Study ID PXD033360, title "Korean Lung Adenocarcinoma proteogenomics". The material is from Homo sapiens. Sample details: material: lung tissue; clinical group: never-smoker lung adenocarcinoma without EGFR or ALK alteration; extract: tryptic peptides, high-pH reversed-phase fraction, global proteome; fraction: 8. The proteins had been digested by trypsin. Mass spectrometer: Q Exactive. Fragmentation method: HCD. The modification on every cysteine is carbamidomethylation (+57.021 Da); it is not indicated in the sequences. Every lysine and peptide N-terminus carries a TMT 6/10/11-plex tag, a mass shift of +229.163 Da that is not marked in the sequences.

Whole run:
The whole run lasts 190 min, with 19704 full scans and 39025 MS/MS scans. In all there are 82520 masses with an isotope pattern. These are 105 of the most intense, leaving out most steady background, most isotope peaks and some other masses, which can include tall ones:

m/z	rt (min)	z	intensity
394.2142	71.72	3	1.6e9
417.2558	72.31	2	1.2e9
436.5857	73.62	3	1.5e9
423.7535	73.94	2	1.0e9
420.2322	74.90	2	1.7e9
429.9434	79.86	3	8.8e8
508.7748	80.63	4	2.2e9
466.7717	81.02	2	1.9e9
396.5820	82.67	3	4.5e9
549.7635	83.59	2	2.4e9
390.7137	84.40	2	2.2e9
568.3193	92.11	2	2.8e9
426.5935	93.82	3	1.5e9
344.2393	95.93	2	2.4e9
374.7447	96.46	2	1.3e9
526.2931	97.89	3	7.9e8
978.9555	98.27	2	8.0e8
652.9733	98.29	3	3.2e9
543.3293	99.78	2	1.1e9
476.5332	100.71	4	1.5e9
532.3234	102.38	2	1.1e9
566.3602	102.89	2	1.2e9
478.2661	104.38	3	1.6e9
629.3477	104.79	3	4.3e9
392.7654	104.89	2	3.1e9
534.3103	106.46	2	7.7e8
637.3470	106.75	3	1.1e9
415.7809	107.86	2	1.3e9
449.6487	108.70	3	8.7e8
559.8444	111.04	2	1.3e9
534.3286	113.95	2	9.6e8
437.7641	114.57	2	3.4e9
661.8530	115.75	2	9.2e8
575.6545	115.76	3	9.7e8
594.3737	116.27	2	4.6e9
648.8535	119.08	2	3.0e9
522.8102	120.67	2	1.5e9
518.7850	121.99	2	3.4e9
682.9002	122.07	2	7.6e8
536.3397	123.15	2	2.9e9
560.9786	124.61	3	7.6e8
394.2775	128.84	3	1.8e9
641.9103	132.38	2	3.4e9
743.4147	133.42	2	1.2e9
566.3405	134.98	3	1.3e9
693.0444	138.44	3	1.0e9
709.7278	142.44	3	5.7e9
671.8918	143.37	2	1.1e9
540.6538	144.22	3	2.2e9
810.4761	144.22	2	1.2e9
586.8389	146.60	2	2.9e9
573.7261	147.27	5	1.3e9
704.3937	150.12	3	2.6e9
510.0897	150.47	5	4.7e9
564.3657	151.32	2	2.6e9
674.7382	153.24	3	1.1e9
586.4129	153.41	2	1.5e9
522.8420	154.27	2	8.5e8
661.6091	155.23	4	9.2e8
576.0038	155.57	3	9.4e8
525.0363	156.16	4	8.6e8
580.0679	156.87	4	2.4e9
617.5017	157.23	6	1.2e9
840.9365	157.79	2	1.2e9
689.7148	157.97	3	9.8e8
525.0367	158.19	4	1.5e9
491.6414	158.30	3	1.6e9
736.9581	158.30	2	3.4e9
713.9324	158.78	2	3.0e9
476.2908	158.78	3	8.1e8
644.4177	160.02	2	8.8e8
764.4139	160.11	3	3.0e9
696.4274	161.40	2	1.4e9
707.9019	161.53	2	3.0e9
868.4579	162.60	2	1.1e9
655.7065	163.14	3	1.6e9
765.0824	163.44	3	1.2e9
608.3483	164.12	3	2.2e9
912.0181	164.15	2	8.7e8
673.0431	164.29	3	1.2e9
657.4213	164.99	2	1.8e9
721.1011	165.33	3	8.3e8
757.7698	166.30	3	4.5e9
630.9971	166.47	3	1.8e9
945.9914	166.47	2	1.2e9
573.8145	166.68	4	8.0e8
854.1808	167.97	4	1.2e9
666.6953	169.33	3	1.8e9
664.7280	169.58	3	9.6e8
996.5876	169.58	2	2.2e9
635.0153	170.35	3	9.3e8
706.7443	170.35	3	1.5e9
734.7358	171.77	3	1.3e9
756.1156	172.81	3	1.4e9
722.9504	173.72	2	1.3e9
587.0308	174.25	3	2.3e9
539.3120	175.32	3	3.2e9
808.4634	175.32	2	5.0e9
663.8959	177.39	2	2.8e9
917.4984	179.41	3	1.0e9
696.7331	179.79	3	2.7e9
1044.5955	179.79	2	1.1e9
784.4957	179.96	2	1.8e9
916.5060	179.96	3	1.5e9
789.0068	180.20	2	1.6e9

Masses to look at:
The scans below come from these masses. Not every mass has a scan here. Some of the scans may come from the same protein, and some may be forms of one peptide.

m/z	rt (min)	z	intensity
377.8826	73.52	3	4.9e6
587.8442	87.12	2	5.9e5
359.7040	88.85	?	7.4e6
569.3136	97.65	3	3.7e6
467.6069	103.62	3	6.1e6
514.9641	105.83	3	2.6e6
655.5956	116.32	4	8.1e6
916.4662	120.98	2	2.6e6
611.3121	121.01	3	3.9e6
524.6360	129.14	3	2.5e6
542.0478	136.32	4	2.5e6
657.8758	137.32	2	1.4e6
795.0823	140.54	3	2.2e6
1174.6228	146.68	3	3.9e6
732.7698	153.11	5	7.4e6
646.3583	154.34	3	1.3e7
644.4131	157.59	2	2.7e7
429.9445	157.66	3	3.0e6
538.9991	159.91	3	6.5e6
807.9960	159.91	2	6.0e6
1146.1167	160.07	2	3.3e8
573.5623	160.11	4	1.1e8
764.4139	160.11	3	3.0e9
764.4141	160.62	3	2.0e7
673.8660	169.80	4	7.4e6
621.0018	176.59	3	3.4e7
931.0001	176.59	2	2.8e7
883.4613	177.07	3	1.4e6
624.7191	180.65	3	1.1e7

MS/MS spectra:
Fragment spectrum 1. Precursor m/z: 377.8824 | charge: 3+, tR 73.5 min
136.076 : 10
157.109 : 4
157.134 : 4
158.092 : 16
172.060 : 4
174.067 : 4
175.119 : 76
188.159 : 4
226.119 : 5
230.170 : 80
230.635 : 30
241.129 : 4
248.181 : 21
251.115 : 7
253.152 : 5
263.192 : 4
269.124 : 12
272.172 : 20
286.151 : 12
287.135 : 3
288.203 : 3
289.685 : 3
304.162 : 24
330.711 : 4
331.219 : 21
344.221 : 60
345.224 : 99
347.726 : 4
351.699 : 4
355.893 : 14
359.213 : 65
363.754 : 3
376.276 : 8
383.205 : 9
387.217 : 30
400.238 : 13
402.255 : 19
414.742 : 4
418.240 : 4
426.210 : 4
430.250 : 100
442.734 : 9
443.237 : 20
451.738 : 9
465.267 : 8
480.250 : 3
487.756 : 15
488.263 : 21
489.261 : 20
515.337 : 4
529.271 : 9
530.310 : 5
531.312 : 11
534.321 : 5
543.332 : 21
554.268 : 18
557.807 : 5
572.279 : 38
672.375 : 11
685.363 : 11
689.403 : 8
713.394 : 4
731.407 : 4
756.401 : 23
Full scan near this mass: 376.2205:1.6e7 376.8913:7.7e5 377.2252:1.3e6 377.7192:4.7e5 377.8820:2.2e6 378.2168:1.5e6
Sequence: EALERER (prob. 0.99)
Assigned peaks: 157.109 [y1-H2O], 158.092 [y1-NH3], 175.119 [y1], 230.170 [intact tag], 230.635 [y3^2+], 286.151 [y2-H2O], 287.135 [y2-NH3], 304.162 [y2], 331.219 [a1], 351.699 [y5^2+], 359.213 [b1], 387.217 [y6^2+], 402.255 [a2], 414.742 [b5^2+], 430.250 [b2], 443.237 [y3-NH3], 515.337 [a3], 543.332 [b3], 572.279 [y4-NH3], 672.375 [b4], 685.363 [y5-NH3], 756.401 [y6-NH3]

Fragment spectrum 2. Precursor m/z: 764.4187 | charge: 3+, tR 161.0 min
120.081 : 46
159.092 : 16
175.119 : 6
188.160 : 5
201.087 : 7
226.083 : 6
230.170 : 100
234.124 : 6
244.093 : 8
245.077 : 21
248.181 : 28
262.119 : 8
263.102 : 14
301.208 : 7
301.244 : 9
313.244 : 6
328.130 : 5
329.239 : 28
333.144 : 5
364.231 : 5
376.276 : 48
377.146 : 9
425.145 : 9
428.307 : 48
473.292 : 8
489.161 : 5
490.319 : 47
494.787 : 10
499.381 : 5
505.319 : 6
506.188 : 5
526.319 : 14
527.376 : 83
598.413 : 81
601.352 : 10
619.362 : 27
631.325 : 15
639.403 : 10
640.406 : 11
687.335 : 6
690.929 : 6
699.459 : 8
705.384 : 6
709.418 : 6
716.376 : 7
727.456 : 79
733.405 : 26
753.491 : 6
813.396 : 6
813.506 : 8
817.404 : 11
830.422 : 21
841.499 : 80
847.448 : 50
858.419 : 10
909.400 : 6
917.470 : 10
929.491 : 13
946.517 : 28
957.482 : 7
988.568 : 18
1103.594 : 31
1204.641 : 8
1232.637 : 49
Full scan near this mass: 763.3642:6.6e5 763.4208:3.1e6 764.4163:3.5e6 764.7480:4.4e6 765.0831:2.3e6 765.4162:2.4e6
Sequence: VVVAENFDEIVNNENK (prob. 0.90)
Assigned peaks: 120.081 [imm(F)], 201.087 [int(AE)], 226.083 [int(EN-H2O)], 230.170 [intact tag], 234.124 [int(NF-CO)], 244.093 [int(EN)], 245.077 [int(DE)], 262.119 [int(NF)], 263.102 [int(FD)], 301.244 [a1], 329.239 [b1], 376.276 [y1], 377.146 [int(NFD)], 428.307 [b2], 473.292 [y2-NH3], 490.319 [y2], 499.381 [a3], 506.188 [int(ENFD)], 527.376 [b3], 598.413 [b4], 601.352 [y3-H2O], 619.362 [y3], 699.459 [a5], 716.376 [y4-NH3], 727.456 [b5], 733.405 [y4], 813.506 [a6], 830.422 [y5-NH3], 841.499 [b6], 847.448 [y5], 929.491 [y6-NH3], 946.517 [y6], 988.568 [b7], 1103.594 [b8], 1204.641 [a9], 1232.637 [b9]

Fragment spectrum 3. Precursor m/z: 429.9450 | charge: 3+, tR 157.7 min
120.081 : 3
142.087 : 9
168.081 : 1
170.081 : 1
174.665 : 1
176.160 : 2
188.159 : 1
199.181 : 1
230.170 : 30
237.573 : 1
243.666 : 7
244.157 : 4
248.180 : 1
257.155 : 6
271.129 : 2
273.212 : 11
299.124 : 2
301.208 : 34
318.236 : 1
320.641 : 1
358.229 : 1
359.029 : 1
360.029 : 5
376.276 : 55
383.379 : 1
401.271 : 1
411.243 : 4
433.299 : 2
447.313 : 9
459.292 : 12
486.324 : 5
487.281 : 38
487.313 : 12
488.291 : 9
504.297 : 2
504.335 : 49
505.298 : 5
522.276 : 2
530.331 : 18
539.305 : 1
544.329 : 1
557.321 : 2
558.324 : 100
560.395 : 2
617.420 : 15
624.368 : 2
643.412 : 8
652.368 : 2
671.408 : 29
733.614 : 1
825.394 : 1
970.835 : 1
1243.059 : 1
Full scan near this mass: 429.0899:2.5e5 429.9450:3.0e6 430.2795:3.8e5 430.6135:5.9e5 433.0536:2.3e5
Sequence: AWALLQK (prob. 0.99)
Assigned peaks: 230.170 [intact tag], 244.157 [y2-NH3^2+], 273.212 [a1], 301.208 [b1], 376.276 [y1], 401.271 [y5^2+], 459.292 [a2], 486.324 [y2-H2O], 487.313 [y2-NH3], 504.335 [y2], 530.331 [a3], 558.324 [b3], 617.420 [y3], 643.412 [a4], 671.408 [b4]

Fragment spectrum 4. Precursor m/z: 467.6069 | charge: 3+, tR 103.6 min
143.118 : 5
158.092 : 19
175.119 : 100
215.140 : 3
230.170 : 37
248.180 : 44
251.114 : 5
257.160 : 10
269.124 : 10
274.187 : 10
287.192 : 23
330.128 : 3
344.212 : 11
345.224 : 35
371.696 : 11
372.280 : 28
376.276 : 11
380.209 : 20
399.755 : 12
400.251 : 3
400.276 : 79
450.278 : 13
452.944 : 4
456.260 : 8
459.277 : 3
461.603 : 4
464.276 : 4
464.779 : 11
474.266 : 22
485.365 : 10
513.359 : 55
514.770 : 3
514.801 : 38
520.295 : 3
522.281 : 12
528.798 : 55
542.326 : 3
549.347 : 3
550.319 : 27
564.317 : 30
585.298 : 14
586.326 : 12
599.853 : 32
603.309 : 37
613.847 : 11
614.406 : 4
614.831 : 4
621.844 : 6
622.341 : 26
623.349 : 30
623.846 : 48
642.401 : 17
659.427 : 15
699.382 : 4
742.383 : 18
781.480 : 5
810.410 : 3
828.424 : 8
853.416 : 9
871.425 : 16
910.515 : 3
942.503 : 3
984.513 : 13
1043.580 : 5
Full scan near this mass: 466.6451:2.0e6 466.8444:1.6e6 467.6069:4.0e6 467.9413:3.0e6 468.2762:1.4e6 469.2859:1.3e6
Sequence: GLLEREEAVR (prob. 0.99)
Assigned peaks: 158.092 [y1-NH3], 175.119 [y1], 230.170 [intact tag], 257.160 [y2-NH3], 274.187 [y2], 287.192 [b1], 330.128 [int(EEA)], 345.224 [y3], 371.696 [y6-NH3^2+], 372.280 [a2], 380.209 [y6^2+], 399.755 [b5^2+], 400.276 [b2], 456.260 [y4-H2O], 461.603 [precursor-H2O^3+], 464.276 [b6^2+], 474.266 [y4], 485.365 [a3], 513.359 [b3], 528.798 [b7^2+], 564.317 [b8^2+], 585.298 [y5-H2O], 603.309 [y5], 613.847 [b9^2+], 614.406 [a4], 642.401 [b4], 742.383 [y6-NH3], 781.480 [b5-NH3], 871.425 [y7-NH3], 910.515 [b6-NH3], 984.513 [y8-NH3]

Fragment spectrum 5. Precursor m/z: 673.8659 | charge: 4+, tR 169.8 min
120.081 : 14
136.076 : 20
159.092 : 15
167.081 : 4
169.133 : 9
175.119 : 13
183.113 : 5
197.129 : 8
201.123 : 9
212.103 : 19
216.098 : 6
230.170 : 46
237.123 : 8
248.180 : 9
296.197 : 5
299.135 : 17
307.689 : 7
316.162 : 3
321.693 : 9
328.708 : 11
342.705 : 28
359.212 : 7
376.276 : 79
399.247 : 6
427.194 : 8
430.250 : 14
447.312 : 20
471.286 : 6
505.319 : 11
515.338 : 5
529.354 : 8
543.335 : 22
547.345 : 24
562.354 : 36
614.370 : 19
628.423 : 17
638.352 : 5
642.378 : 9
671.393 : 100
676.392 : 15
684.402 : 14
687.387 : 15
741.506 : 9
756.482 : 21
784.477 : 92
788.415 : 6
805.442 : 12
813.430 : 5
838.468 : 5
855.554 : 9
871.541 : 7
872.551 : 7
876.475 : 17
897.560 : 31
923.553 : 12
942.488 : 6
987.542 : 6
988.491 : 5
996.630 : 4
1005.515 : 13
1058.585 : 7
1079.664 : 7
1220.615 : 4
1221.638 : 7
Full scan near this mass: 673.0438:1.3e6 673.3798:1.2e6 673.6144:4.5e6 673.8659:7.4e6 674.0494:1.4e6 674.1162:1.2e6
Sequence: EALAGLLVTYPNSQEAENWK with an M+1 precursor (prob. 0.98)
Assigned peaks: 136.076 [imm(Y)], 159.092 [imm(W)], 183.113 [int(VT-H2O)], 201.123 [int(VT)], 212.103 [int(PN)], 216.098 [int(SQ)], 230.170 [intact tag], 299.135 [int(PNS)], 359.212 [b1], 376.276 [y1], 427.194 [int(PNSQ)], 430.250 [b2], 515.338 [a3], 543.335 [b3], 562.354 [y2], 614.370 [b4], 671.393 [b5], 676.392 [y3], 756.482 [a6], 784.477 [b6], 788.415 [y4-NH3], 805.442 [y4], 876.475 [y5], 897.560 [b7], 988.491 [y6-NH3], 996.630 [b8], 1005.515 [y6], 1079.664 [b9-H2O], 1220.615 [y8]

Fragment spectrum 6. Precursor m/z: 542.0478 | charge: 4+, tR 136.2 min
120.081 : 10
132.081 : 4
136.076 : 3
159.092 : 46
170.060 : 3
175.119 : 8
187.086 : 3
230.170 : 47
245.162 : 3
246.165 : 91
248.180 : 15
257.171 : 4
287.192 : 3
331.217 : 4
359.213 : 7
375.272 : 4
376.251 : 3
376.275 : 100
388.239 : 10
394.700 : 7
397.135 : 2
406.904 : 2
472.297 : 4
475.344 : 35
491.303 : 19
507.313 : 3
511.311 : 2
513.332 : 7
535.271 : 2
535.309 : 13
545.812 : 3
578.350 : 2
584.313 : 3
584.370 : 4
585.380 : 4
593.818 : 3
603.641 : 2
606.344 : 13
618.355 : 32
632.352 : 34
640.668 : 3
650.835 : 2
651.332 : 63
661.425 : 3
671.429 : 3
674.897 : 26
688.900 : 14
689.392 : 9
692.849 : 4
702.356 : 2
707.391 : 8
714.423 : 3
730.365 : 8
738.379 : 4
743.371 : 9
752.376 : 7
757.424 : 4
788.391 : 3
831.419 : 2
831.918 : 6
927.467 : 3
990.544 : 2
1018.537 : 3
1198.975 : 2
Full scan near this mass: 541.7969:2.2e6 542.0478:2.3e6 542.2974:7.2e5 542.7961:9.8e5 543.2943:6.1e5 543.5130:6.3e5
Sequence: ELIENSRDDTTWVK with an M+1 precursor (prob. 0.99)
Assigned peaks: 159.092 [imm(W)], 230.170 [intact tag], 331.217 [y3^2+], 359.213 [b1], 376.275 [y1], 472.297 [b2], 475.344 [y2], 585.380 [b3], 593.818 [b8^2+], 651.332 [b9^2+], 661.425 [y3], 692.849 [b10-H2O^2+], 714.423 [b4], 743.371 [b11-H2O^2+], 752.376 [b11^2+]

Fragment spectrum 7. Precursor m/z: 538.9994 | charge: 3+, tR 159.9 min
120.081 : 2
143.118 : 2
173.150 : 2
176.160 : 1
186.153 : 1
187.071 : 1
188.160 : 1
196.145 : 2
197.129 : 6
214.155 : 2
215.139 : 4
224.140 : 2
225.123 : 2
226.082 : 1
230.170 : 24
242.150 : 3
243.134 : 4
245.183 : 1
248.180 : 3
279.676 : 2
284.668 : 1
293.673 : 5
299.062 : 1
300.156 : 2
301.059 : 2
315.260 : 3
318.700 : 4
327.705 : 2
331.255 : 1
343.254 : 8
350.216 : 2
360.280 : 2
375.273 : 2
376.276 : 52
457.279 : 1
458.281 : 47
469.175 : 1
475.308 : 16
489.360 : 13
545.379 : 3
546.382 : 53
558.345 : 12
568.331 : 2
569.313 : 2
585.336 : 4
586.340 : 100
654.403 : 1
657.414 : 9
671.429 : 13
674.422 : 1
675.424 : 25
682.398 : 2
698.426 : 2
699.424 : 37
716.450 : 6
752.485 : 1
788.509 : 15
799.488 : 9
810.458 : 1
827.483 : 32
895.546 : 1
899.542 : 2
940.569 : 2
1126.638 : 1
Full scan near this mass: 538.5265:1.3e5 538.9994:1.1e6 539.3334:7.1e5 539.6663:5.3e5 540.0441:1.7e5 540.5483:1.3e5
Sequence: LDQLQLEGLK (prob. 0.99)
Assigned peaks: 187.071 [int(EG)], 214.155 [int(QL-CO)], 215.139 [int(LE-CO)], 225.123 [int(LE-H2O)], 230.170 [intact tag], 242.150 [int(QL)], 243.134 [int(LE)], 245.183 [y2^2+], 300.156 [int(LEG)], 315.260 [a1], 343.254 [b1], 376.276 [y1], 458.281 [b2], 489.360 [y2], 546.382 [y3], 558.345 [a3], 568.331 [b3-H2O], 569.313 [b3-NH3], 586.340 [b3], 657.414 [y4-H2O], 671.429 [a4], 675.424 [y4], 682.398 [b4-NH3], 699.424 [b4], 788.509 [y5], 799.488 [a5], 810.458 [b5-NH3], 827.483 [b5], 899.542 [y6-NH3], 940.569 [b6], 1126.638 [b8]

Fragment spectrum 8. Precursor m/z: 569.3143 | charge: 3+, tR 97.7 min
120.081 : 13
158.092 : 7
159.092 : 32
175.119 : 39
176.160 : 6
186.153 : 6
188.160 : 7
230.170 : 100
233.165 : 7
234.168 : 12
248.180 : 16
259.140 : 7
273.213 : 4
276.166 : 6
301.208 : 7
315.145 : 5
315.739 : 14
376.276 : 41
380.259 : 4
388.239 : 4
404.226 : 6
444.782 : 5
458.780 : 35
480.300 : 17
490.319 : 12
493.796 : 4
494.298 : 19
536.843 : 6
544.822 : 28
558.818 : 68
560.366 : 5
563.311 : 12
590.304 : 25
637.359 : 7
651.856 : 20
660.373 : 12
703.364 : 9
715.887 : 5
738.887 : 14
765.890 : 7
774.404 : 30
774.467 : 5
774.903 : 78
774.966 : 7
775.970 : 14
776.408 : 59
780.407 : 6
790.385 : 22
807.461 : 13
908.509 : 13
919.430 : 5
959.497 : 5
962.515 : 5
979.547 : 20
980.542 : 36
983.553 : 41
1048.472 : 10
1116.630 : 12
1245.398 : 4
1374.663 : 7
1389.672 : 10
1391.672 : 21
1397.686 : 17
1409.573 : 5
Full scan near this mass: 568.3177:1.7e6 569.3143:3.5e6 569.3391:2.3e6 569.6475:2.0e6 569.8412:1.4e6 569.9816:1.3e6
Sequence: AKEEAEWQTR (prob. 0.99)
Assigned peaks: 158.092 [y1-NH3], 159.092 [imm(W)], 175.119 [y1], 230.170 [intact tag], 259.140 [y2-NH3], 273.213 [a1], 276.166 [y2], 301.208 [b1], 404.226 [y3], 458.780 [b4^2+], 494.298 [b5^2+], 558.818 [b6^2+], 563.311 [precursor-H2O^3+], 590.304 [y4], 651.856 [b7^2+], 703.364 [y9^2+], 715.887 [b8^2+], 790.385 [y6], 919.430 [y7], 1048.472 [y8], 1116.630 [b6]

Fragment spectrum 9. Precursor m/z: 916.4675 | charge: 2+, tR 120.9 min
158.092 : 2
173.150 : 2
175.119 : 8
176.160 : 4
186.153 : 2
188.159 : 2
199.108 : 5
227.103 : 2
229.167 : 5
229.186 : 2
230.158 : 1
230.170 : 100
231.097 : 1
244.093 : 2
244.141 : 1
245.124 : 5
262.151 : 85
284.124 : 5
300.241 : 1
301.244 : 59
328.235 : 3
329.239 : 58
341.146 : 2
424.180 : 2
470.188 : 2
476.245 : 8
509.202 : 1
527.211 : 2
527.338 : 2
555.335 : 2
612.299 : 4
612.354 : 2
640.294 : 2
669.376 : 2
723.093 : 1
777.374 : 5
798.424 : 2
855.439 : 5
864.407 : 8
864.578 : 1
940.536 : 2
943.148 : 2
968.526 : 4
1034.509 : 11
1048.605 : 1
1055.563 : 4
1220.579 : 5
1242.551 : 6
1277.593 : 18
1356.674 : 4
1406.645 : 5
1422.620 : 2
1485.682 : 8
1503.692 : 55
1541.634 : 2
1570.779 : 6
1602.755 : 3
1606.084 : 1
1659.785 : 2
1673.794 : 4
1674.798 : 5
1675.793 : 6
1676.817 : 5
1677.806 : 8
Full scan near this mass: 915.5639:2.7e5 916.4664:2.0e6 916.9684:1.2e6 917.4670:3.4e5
Sequence: VPEGGEGISATEVDSR (prob. 0.99)
Assigned peaks: 158.092 [y1-NH3], 175.119 [y1], 199.108 [int(PE-CO)], 227.103 [int(PE)], 230.170 [intact tag], 231.097 [int(TE)], 244.093 [int(EGG)], 244.141 [y2-H2O], 245.124 [y2-NH3], 262.151 [y2], 284.124 [int(PEG)], 301.244 [a1], 329.239 [b1], 341.146 [int(PEGG)], 470.188 [int(PEGGE)], 476.245 [y4], 527.211 [int(PEGGEG)], 527.338 [a3], 555.335 [b3], 612.354 [b4], 669.376 [b5], 777.374 [y7], 798.424 [b6], 855.439 [b7], 864.407 [y8], 940.536 [a8], 968.526 [b8], 1034.509 [y10], 1055.563 [b9], 1220.579 [y12], 1277.593 [y13], 1356.674 [b12], 1406.645 [y14], 1485.682 [y15-H2O], 1503.692 [y15], 1570.779 [b14]

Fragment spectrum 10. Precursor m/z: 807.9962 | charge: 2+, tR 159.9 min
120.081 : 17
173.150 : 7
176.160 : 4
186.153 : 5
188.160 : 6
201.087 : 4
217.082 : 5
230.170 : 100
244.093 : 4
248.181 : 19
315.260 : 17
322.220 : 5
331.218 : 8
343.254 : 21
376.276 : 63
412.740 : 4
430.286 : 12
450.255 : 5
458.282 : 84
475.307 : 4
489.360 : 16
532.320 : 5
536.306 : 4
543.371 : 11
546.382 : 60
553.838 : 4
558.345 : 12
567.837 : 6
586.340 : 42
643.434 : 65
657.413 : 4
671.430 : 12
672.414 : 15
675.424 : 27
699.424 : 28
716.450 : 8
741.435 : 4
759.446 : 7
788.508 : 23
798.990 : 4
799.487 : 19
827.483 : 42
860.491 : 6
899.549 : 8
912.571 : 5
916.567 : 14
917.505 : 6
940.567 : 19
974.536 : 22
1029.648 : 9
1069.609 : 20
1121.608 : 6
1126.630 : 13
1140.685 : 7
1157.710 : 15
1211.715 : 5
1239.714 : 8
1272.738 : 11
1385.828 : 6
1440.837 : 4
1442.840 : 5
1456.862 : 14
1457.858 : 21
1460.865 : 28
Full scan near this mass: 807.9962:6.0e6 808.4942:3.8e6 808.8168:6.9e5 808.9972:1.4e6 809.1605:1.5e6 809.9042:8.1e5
Same neutral mass as scan 7, at another charge and at about the same time. Shared peaks include that scan's b5, b6, b8, y1, y2, y3, y4 and y5.
Sequence: LDQLQLEGLK (prob. 0.99)
Assigned peaks: 230.170 [intact tag], 244.093 [int(DQ)], 315.260 [a1], 343.254 [b1], 376.276 [y1], 430.286 [a2], 458.282 [b2], 489.360 [y2], 546.382 [y3], 558.345 [a3], 586.340 [b3], 657.413 [y4-H2O], 671.430 [a4], 675.424 [y4], 699.424 [b4], 788.508 [y5], 798.990 [precursor-H2O^2+], 799.487 [precursor-NH3^2+], 827.483 [b5], 912.571 [a6], 916.567 [y6], 940.567 [b6], 1029.648 [y7], 1069.609 [b7], 1126.630 [b8], 1140.685 [y8-NH3], 1157.710 [y8], 1211.715 [a9], 1239.714 [b9], 1272.738 [y9]

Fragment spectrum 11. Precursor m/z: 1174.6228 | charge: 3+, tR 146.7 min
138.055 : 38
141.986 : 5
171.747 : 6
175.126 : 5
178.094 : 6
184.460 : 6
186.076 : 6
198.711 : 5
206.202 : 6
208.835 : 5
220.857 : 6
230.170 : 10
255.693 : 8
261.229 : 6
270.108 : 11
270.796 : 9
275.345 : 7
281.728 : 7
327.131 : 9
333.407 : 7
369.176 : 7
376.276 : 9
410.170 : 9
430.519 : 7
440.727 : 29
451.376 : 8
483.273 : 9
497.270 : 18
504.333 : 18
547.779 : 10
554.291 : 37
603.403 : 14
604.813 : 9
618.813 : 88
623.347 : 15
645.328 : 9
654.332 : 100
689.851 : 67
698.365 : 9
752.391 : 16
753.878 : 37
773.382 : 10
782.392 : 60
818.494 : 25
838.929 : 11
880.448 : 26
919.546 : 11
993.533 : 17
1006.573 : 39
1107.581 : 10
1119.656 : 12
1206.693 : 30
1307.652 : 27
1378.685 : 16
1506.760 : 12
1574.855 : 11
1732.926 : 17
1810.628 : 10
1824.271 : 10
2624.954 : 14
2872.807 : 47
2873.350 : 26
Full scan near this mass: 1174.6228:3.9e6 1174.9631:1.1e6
Sequence: QQHEQLNEAAQGILTGPGDVSLSTSQVQK (prob. 0.99)
Assigned peaks: 230.170 [intact tag], 270.108 [int(PGD)], 327.131 [int(GPGD)], 369.176 [int(PGDV)], 376.276 [y1], 440.727 [b5^2+], 497.270 [b6^2+], 504.333 [y2], 554.291 [b7^2+], 603.403 [y3], 618.813 [b8^2+], 623.347 [b3], 645.328 [b9-H2O^2+], 654.332 [b9^2+], 689.851 [b10^2+], 752.391 [b4], 753.878 [b11^2+], 773.382 [b12-H2O^2+], 782.392 [b12^2+], 818.494 [y5], 838.929 [b13^2+], 880.448 [b5], 919.546 [y6], 993.533 [b6], 1006.573 [y7], 1107.581 [b7], 1119.656 [y8], 1206.693 [y9], 1307.652 [b9], 1378.685 [b10], 1506.760 [b11], 1574.855 [y13], 1732.926 [y15]

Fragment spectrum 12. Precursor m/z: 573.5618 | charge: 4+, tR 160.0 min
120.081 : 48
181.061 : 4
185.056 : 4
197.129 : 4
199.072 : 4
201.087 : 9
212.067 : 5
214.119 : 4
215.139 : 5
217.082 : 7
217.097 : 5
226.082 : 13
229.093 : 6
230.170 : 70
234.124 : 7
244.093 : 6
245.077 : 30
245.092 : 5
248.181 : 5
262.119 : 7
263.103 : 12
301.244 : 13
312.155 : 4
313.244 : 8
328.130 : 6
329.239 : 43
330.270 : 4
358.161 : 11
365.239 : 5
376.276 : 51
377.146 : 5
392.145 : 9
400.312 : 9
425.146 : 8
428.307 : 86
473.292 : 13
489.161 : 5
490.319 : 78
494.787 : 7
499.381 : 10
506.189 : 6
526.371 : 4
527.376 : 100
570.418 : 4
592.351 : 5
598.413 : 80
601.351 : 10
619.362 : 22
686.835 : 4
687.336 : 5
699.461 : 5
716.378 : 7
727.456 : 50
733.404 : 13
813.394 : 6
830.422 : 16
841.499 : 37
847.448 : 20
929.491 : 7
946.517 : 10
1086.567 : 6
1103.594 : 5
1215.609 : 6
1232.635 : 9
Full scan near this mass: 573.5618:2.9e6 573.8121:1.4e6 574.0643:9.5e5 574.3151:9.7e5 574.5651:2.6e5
The same neutral mass as scan 2, in a different charge state. Shared peaks include scan 2's b8, b9, y1, y2, y3, y4, y5 and y6.
Sequence: VVVAENFDEIVNNENK (prob. 0.99)
Assigned peaks: 120.081 [imm(F)], 201.087 [int(AE)], 214.119 [int(VN)], 217.082 [int(DE-CO)], 226.082 [int(EN-H2O)], 229.093 [int(NN)], 230.170 [intact tag], 234.124 [int(NF-CO)], 244.093 [int(EN)], 245.077 [int(DE)], 262.119 [int(NF)], 263.103 [int(FD)], 301.244 [a1], 329.239 [b1], 358.161 [int(DEI)], 376.276 [y1], 377.146 [int(NFD)], 392.145 [int(FDE)], 400.312 [a2], 428.307 [b2], 473.292 [y2-NH3], 490.319 [y2], 499.381 [a3], 506.189 [int(ENFD)], 527.376 [b3], 570.418 [a4], 598.413 [b4], 601.351 [y3-H2O], 619.362 [y3], 699.461 [a5], 716.378 [y4-NH3], 727.456 [b5], 733.404 [y4], 830.422 [y5-NH3], 841.499 [b6], 847.448 [y5], 929.491 [y6-NH3], 946.517 [y6], 1086.567 [b8-NH3], 1103.594 [b8], 1215.609 [b9-NH3], 1232.635 [b9]

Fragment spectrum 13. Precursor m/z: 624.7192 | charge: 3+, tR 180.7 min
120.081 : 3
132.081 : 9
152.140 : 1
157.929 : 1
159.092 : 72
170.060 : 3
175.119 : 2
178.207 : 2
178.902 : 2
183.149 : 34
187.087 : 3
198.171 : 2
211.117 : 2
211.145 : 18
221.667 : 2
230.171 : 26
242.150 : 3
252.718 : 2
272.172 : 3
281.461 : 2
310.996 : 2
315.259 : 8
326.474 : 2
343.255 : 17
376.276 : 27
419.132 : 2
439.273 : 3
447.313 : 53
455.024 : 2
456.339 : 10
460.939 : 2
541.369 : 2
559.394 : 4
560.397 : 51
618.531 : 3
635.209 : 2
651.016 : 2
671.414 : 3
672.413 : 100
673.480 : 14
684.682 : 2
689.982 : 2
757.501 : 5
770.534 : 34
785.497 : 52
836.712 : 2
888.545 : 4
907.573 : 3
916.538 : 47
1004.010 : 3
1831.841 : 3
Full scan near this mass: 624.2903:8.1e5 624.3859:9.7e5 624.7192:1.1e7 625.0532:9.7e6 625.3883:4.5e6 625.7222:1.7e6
Sequence: ILTDIMWPIIAK (prob. 0.99)
Assigned peaks: 159.092 [imm(W)], 183.149 [int(PI-CO)], 211.145 [int(PI)], 230.171 [intact tag], 315.259 [a1], 343.255 [b1], 376.276 [y1], 447.313 [y2], 456.339 [b2], 560.397 [y3], 672.413 [b4], 673.480 [y4], 757.501 [a5], 770.534 [y5], 785.497 [b5], 888.545 [a6], 916.538 [b6]

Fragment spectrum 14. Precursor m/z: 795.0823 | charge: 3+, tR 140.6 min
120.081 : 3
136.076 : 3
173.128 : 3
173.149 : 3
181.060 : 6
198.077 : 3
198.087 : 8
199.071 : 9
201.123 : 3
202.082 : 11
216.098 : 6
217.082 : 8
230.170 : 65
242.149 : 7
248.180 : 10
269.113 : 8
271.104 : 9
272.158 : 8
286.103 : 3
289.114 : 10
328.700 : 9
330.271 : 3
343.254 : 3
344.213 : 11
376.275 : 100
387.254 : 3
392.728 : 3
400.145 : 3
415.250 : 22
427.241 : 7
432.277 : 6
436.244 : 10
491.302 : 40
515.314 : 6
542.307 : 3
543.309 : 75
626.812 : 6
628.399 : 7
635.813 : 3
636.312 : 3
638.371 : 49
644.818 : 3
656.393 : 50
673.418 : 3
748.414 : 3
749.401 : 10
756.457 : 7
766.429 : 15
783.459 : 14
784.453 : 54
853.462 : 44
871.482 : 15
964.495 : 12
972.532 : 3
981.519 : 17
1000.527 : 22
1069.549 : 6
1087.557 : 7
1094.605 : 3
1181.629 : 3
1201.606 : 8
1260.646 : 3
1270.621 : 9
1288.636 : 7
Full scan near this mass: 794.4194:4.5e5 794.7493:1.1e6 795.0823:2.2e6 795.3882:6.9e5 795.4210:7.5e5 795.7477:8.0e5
Sequence: NAQLQSESNSLQSQFDK with an M+1 precursor (prob. 0.99)
Assigned peaks: 120.081 [imm(F)], 173.128 [int(SL-CO)], 198.087 [int(QS-H2O)], 199.071 [int(SE-H2O)], 201.123 [int(SL)], 202.082 [int(SN)], 216.098 [int(QS)], 217.082 [int(SE)], 230.170 [intact tag], 242.149 [int(QL)], 271.104 [int(SNS-H2O)], 289.114 [int(SNS)], 344.213 [b1], 376.275 [y1], 387.254 [a2], 415.250 [b2], 491.302 [y2], 515.314 [a3], 543.309 [b3], 628.399 [a4], 638.371 [y3], 656.393 [b4], 748.414 [y4-H2O], 749.401 [y4-NH3], 756.457 [a5], 766.429 [y4], 784.453 [b5], 853.462 [y5], 871.482 [b6], 964.495 [y6-NH3], 972.532 [a7], 981.519 [y6], 1000.527 [b7], 1069.549 [b8-H2O], 1087.557 [b8], 1094.605 [y7], 1181.629 [y8], 1201.606 [b9], 1260.646 [a10], 1270.621 [b10-H2O], 1288.636 [b10]

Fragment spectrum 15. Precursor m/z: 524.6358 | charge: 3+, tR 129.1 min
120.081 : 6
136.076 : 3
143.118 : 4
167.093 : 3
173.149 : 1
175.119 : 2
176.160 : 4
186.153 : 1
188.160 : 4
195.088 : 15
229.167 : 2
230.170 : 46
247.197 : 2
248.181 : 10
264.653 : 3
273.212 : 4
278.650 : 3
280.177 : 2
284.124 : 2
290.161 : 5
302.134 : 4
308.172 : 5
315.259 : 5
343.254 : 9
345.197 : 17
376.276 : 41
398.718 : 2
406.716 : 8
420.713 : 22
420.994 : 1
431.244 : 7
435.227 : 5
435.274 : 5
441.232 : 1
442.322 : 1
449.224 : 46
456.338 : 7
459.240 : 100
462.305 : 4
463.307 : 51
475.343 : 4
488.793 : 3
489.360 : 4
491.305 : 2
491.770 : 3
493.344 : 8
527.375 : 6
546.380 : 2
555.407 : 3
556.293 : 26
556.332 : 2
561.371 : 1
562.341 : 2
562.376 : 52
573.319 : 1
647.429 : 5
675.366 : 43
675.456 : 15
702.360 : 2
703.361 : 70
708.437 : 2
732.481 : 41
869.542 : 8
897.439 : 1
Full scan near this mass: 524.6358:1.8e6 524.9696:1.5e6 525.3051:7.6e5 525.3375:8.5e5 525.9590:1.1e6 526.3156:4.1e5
Sequence: DNPFHGIVSK (prob. 0.99)
Assigned peaks: 120.081 [imm(F)], 167.093 [int(HG-CO)], 195.088 [int(HG)], 230.170 [intact tag], 308.172 [int(HGI)], 345.197 [b1], 376.276 [y1], 420.713 [b5^2+], 431.244 [a2], 435.274 [y6^2+], 441.232 [b2-H2O], 449.224 [b6^2+], 459.240 [b2], 463.307 [y2], 556.293 [b3], 562.376 [y3], 675.366 [a4], 675.456 [y4], 703.361 [b4], 732.481 [y5], 869.542 [y6], 897.439 [b6]

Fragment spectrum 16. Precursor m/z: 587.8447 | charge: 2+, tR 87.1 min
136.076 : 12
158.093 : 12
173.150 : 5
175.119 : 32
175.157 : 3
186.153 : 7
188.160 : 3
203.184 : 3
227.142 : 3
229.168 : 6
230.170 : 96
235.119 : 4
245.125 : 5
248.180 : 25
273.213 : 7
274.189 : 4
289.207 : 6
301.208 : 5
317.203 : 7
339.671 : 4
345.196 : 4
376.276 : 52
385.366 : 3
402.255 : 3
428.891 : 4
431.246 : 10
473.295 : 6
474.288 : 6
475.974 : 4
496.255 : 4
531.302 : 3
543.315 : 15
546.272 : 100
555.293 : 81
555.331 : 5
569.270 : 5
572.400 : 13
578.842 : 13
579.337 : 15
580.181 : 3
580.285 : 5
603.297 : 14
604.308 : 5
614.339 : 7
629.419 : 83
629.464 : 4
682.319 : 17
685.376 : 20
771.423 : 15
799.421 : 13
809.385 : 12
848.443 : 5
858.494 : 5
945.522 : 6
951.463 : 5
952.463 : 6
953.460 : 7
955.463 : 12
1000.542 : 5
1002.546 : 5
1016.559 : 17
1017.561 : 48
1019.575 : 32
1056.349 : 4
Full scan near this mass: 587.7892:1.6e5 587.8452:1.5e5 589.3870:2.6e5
Sequence: SNDGPVK (prob. 0.85)
Assigned peaks: 230.170 [intact tag], 289.207 [a1], 317.203 [b1], 376.276 [y1], 431.246 [b2], 546.272 [b3], 572.400 [y3], 578.842 [precursor-H2O^2+], 579.337 [precursor-NH3^2+], 603.297 [b4], 629.419 [y4], 771.423 [a6], 799.421 [b6], 858.494 [y6]

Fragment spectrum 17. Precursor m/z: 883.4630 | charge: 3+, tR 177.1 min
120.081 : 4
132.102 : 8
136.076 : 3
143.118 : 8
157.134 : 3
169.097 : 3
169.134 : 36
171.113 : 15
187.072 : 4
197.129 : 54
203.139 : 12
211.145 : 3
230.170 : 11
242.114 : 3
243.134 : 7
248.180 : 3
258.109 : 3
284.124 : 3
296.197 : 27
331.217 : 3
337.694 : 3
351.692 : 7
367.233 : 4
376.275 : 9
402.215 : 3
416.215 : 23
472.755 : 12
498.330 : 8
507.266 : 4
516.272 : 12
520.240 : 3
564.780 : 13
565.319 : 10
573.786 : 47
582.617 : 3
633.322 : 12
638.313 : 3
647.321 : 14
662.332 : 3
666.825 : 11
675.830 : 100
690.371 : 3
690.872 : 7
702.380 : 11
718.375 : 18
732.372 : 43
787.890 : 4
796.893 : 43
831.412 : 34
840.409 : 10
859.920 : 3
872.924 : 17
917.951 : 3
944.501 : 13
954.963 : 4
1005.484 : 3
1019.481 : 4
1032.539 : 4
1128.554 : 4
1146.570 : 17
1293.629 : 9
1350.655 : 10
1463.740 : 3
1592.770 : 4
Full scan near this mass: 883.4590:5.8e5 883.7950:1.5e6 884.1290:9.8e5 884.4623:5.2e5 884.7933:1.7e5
Sequence: TFSHELSDFGLESTAGEIPVVAI (prob. 0.99)
Assigned peaks: 120.081 [imm(F)], 132.102 [y1], 143.118 [int(GL-CO)], 169.134 [int(PV-CO)], 171.113 [int(GL)], 187.072 [int(GE)], 197.129 [int(PV)], 203.139 [y2], 211.145 [int(IP)], 230.170 [intact tag], 243.134 [int(EL)], 258.109 [int(AGE)], 296.197 [int(PVV)], 331.217 [b1], 351.692 [b4^2+], 367.233 [int(PVVA)], 416.215 [b5^2+], 472.755 [b6^2+], 498.330 [y5], 507.266 [b7-H2O^2+], 516.272 [b7^2+], 564.780 [b8-H2O^2+], 565.319 [b3], 573.786 [b8^2+], 638.313 [b9-H2O^2+], 647.321 [b9^2+], 666.825 [b10-H2O^2+], 675.830 [b10^2+], 702.380 [b4], 732.372 [b11^2+], 787.890 [b12-H2O^2+], 796.893 [b12^2+], 831.412 [b5], 840.409 [b13^2+], 944.501 [b6], 954.963 [b16^2+], 1019.481 [b17^2+], 1128.554 [b8-H2O], 1146.570 [b8], 1293.629 [b9], 1350.655 [b10], 1463.740 [b11], 1592.770 [b12]

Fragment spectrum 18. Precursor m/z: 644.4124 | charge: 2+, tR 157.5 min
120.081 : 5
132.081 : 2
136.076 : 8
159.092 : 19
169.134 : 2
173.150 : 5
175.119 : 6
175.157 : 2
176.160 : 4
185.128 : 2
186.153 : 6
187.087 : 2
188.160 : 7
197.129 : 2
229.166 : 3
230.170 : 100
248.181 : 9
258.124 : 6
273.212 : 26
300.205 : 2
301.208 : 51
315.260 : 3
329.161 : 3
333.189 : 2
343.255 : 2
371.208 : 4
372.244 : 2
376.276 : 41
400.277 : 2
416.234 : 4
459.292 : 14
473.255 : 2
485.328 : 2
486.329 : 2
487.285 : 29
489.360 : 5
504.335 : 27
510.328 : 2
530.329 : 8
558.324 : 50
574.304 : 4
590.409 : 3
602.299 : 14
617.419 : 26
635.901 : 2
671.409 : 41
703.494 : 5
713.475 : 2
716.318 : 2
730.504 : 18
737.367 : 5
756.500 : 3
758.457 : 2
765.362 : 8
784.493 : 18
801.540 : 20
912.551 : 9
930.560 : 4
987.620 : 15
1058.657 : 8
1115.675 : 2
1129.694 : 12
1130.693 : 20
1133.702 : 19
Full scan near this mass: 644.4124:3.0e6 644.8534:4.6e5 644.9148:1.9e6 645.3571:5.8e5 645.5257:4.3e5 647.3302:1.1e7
Same neutral mass as scan 3, at another charge and at about the same time. Shared peaks include scan 3's b1, b3, b4, y1, y2 and y3.
Sequence: AWALLQK (prob. 0.99)
Assigned peaks: 159.092 [imm(W)], 185.128 [int(AL)], 230.170 [intact tag], 258.124 [int(WA)], 273.212 [a1], 301.208 [b1], 371.208 [int(WAL)], 376.276 [y1], 459.292 [a2], 487.285 [b2], 504.335 [y2], 530.329 [a3], 558.324 [b3], 617.419 [y3], 635.901 [precursor-NH3^2+], 671.409 [b4], 713.475 [y4-NH3], 730.504 [y4], 756.500 [a5], 784.493 [b5], 801.540 [y5], 912.551 [b6], 987.620 [y6]

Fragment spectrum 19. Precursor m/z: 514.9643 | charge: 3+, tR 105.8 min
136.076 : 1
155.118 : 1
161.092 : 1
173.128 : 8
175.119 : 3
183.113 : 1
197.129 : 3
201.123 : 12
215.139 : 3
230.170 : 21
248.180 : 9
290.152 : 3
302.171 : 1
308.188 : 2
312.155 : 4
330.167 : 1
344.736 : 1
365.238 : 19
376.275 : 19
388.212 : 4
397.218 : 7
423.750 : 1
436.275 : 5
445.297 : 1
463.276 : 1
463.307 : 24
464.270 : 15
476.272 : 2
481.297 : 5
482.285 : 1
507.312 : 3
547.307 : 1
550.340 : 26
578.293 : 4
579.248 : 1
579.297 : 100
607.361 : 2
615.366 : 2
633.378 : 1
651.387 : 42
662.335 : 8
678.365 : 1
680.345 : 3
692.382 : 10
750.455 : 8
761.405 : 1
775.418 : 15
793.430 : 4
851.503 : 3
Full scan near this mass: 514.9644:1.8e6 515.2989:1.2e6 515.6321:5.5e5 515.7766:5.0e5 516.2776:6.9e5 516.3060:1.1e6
Sequence: YADITVTSSK (prob. 0.99)
Assigned peaks: 136.076 [imm(Y)], 173.128 [int(TV-CO)], 183.113 [int(TV-H2O)], 197.129 [int(IT-H2O)], 201.123 [int(TV)], 215.139 [int(IT)], 230.170 [intact tag], 302.171 [int(TVT)], 312.155 [int(DIT-H2O)], 330.167 [int(DIT)], 365.238 [a1], 376.275 [y1], 436.275 [a2], 445.297 [y2-H2O], 463.307 [y2], 464.270 [b2], 550.340 [y3], 579.297 [b3], 633.378 [y4-H2O], 651.387 [y4], 692.382 [b4], 750.455 [y5], 775.418 [b5-H2O], 793.430 [b5], 851.503 [y6]

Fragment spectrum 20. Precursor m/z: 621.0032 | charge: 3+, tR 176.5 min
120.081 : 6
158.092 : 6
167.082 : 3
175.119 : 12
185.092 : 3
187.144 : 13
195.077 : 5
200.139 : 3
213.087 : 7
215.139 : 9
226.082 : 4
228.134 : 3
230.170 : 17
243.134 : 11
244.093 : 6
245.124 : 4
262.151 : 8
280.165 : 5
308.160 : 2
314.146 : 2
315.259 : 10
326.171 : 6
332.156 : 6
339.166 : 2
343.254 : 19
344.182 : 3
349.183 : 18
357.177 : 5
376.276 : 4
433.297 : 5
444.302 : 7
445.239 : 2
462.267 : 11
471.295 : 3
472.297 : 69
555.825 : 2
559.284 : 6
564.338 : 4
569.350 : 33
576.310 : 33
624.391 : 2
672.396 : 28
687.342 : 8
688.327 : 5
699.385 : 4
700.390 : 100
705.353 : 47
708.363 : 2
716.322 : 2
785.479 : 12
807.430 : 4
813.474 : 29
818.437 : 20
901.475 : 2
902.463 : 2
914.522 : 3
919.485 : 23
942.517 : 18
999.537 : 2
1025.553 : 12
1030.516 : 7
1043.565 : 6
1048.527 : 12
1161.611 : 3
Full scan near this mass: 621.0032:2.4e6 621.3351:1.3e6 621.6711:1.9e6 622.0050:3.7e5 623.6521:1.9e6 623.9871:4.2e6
Sequence: IEPMLETLENLSSR (prob. 0.99)
Assigned peaks: 158.092 [y1-NH3], 175.119 [y1], 187.144 [int(TL-CO)], 200.139 [int(NL-CO)], 215.139 [int(TL)], 226.082 [int(EN-H2O)], 228.134 [int(NL)], 230.170 [intact tag], 243.134 [int(LE)], 244.093 [int(EN)], 245.124 [y2-NH3], 262.151 [y2], 315.259 [a1], 326.171 [int(LET-H2O)], 332.156 [y3-NH3], 339.166 [int(LEN-H2O)], 343.254 [b1], 344.182 [int(LET)], 349.183 [y3], 357.177 [int(LEN)], 444.302 [a2], 445.239 [y4-NH3], 462.267 [y4], 472.297 [b2], 559.284 [y5-NH3], 569.350 [b3], 576.310 [y5], 672.396 [a4], 687.342 [y6-H2O], 688.327 [y6-NH3], 700.390 [b4], 705.353 [y6], 785.479 [a5], 813.474 [b5], 818.437 [y7], 901.475 [y8-H2O], 902.463 [y8-NH3], 914.522 [a6], 919.485 [y8], 942.517 [b6], 1025.553 [b7-H2O], 1030.516 [y9-H2O], 1043.565 [b7], 1048.527 [y9], 1161.611 [y10]

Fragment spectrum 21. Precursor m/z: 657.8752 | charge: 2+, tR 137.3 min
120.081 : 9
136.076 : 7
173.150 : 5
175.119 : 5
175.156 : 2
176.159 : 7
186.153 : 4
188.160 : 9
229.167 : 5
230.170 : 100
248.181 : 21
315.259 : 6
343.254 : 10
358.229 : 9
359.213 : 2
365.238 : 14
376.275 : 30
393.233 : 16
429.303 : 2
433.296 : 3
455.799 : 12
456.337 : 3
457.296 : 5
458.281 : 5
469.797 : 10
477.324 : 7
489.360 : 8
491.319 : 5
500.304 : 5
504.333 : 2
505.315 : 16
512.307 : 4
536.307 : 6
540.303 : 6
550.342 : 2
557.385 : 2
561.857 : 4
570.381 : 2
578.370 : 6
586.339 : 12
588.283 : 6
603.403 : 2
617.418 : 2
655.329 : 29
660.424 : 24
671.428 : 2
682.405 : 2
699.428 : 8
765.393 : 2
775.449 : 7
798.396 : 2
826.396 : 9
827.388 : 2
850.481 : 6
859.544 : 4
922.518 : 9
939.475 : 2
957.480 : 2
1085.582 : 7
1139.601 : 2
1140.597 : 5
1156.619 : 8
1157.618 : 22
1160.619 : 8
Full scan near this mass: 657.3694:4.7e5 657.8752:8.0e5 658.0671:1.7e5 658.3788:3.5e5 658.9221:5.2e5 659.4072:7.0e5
Sequence: YFDGNLK (prob. 0.99)
Assigned peaks: 120.081 [imm(F)], 136.076 [imm(Y)], 230.170 [intact tag], 365.238 [a1], 376.275 [y1], 393.233 [b1], 489.360 [y2], 512.307 [a2], 540.303 [b2], 603.403 [y3], 655.329 [b3], 660.424 [y4], 775.449 [y5], 798.396 [a5], 826.396 [b5], 922.518 [y6], 939.475 [b6]

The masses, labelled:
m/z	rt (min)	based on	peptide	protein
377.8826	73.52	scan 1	EALERER	UBXN1
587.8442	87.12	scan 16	SNDGPVK	PDIA3
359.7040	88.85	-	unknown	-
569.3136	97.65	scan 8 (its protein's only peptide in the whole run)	AKEEAEWQTR	OSBPL2 (rests on one peptide)
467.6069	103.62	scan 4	GLLEREEAVR	MACF1
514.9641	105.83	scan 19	YADITVTSSK	MACF1
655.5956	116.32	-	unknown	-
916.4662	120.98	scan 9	VPEGGEGISATEVDSR	MACF1
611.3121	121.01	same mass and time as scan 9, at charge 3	VPEGGEGISATEVDSR	MACF1
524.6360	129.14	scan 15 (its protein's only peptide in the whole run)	DNPFHGIVSK	VPS53 (rests on one peptide)
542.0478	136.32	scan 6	ELIENSRDDTTWVK with an M+1 precursor	MACF1
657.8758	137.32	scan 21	YFDGNLK	PDIA3
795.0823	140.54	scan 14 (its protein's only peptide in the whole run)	NAQLQSESNSLQSQFDK with an M+1 precursor	CCDC186 (rests on one peptide)
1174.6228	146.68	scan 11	QQHEQLNEAAQGILTGPGDVSLSTSQVQK	MACF1
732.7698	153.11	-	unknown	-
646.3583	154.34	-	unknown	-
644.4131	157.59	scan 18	AWALLQK	COASY
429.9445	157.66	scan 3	AWALLQK	COASY
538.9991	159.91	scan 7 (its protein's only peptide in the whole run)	LDQLQLEGLK	PNPLA8 (rests on one peptide)
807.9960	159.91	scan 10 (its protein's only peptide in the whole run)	LDQLQLEGLK	PNPLA8 (rests on one peptide)
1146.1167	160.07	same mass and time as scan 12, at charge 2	VVVAENFDEIVNNENK	PDIA3
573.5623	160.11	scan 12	VVVAENFDEIVNNENK	PDIA3
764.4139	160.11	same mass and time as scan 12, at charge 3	VVVAENFDEIVNNENK	PDIA3
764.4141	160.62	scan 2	VVVAENFDEIVNNENK	PDIA3
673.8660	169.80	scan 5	EALAGLLVTYPNSQEAENWK with an M+1 precursor	MACF1
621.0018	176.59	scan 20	IEPMLETLENLSSR	MACF1
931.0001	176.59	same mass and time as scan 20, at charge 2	IEPMLETLENLSSR	MACF1
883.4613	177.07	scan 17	TFSHELSDFGLESTAGEIPVVAI	PDIA3
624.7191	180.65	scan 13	ILTDIMWPIIAK	COASY

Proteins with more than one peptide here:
- Scans 2, 12, 16, 17 and 21: 4 peptides of Protein disulfide-isomerase A3 (PDIA3, P30101). These scans cover residues 306-328, 356-362 and 373-395 of its 505 residues.
- Scans 3, 13 and 18: 2 peptides of Bifunctional coenzyme A synthase (COASY, Q13057). These scans cover residues 439-450 and 548-554 of its 564 residues.
- Scans 4, 5, 6, 9, 11, 19 and 20: 7 peptides of Microtubule-actin cross-linking factor 1, isoforms 1/2/3/4/5 (MACF1, Q9UPN3). These scans cover residues 300-315, 2492-2501, 4529-4548, 4632-4660, 5543-5552, 5900-5913 and 6727-6740 of its 7388 residues.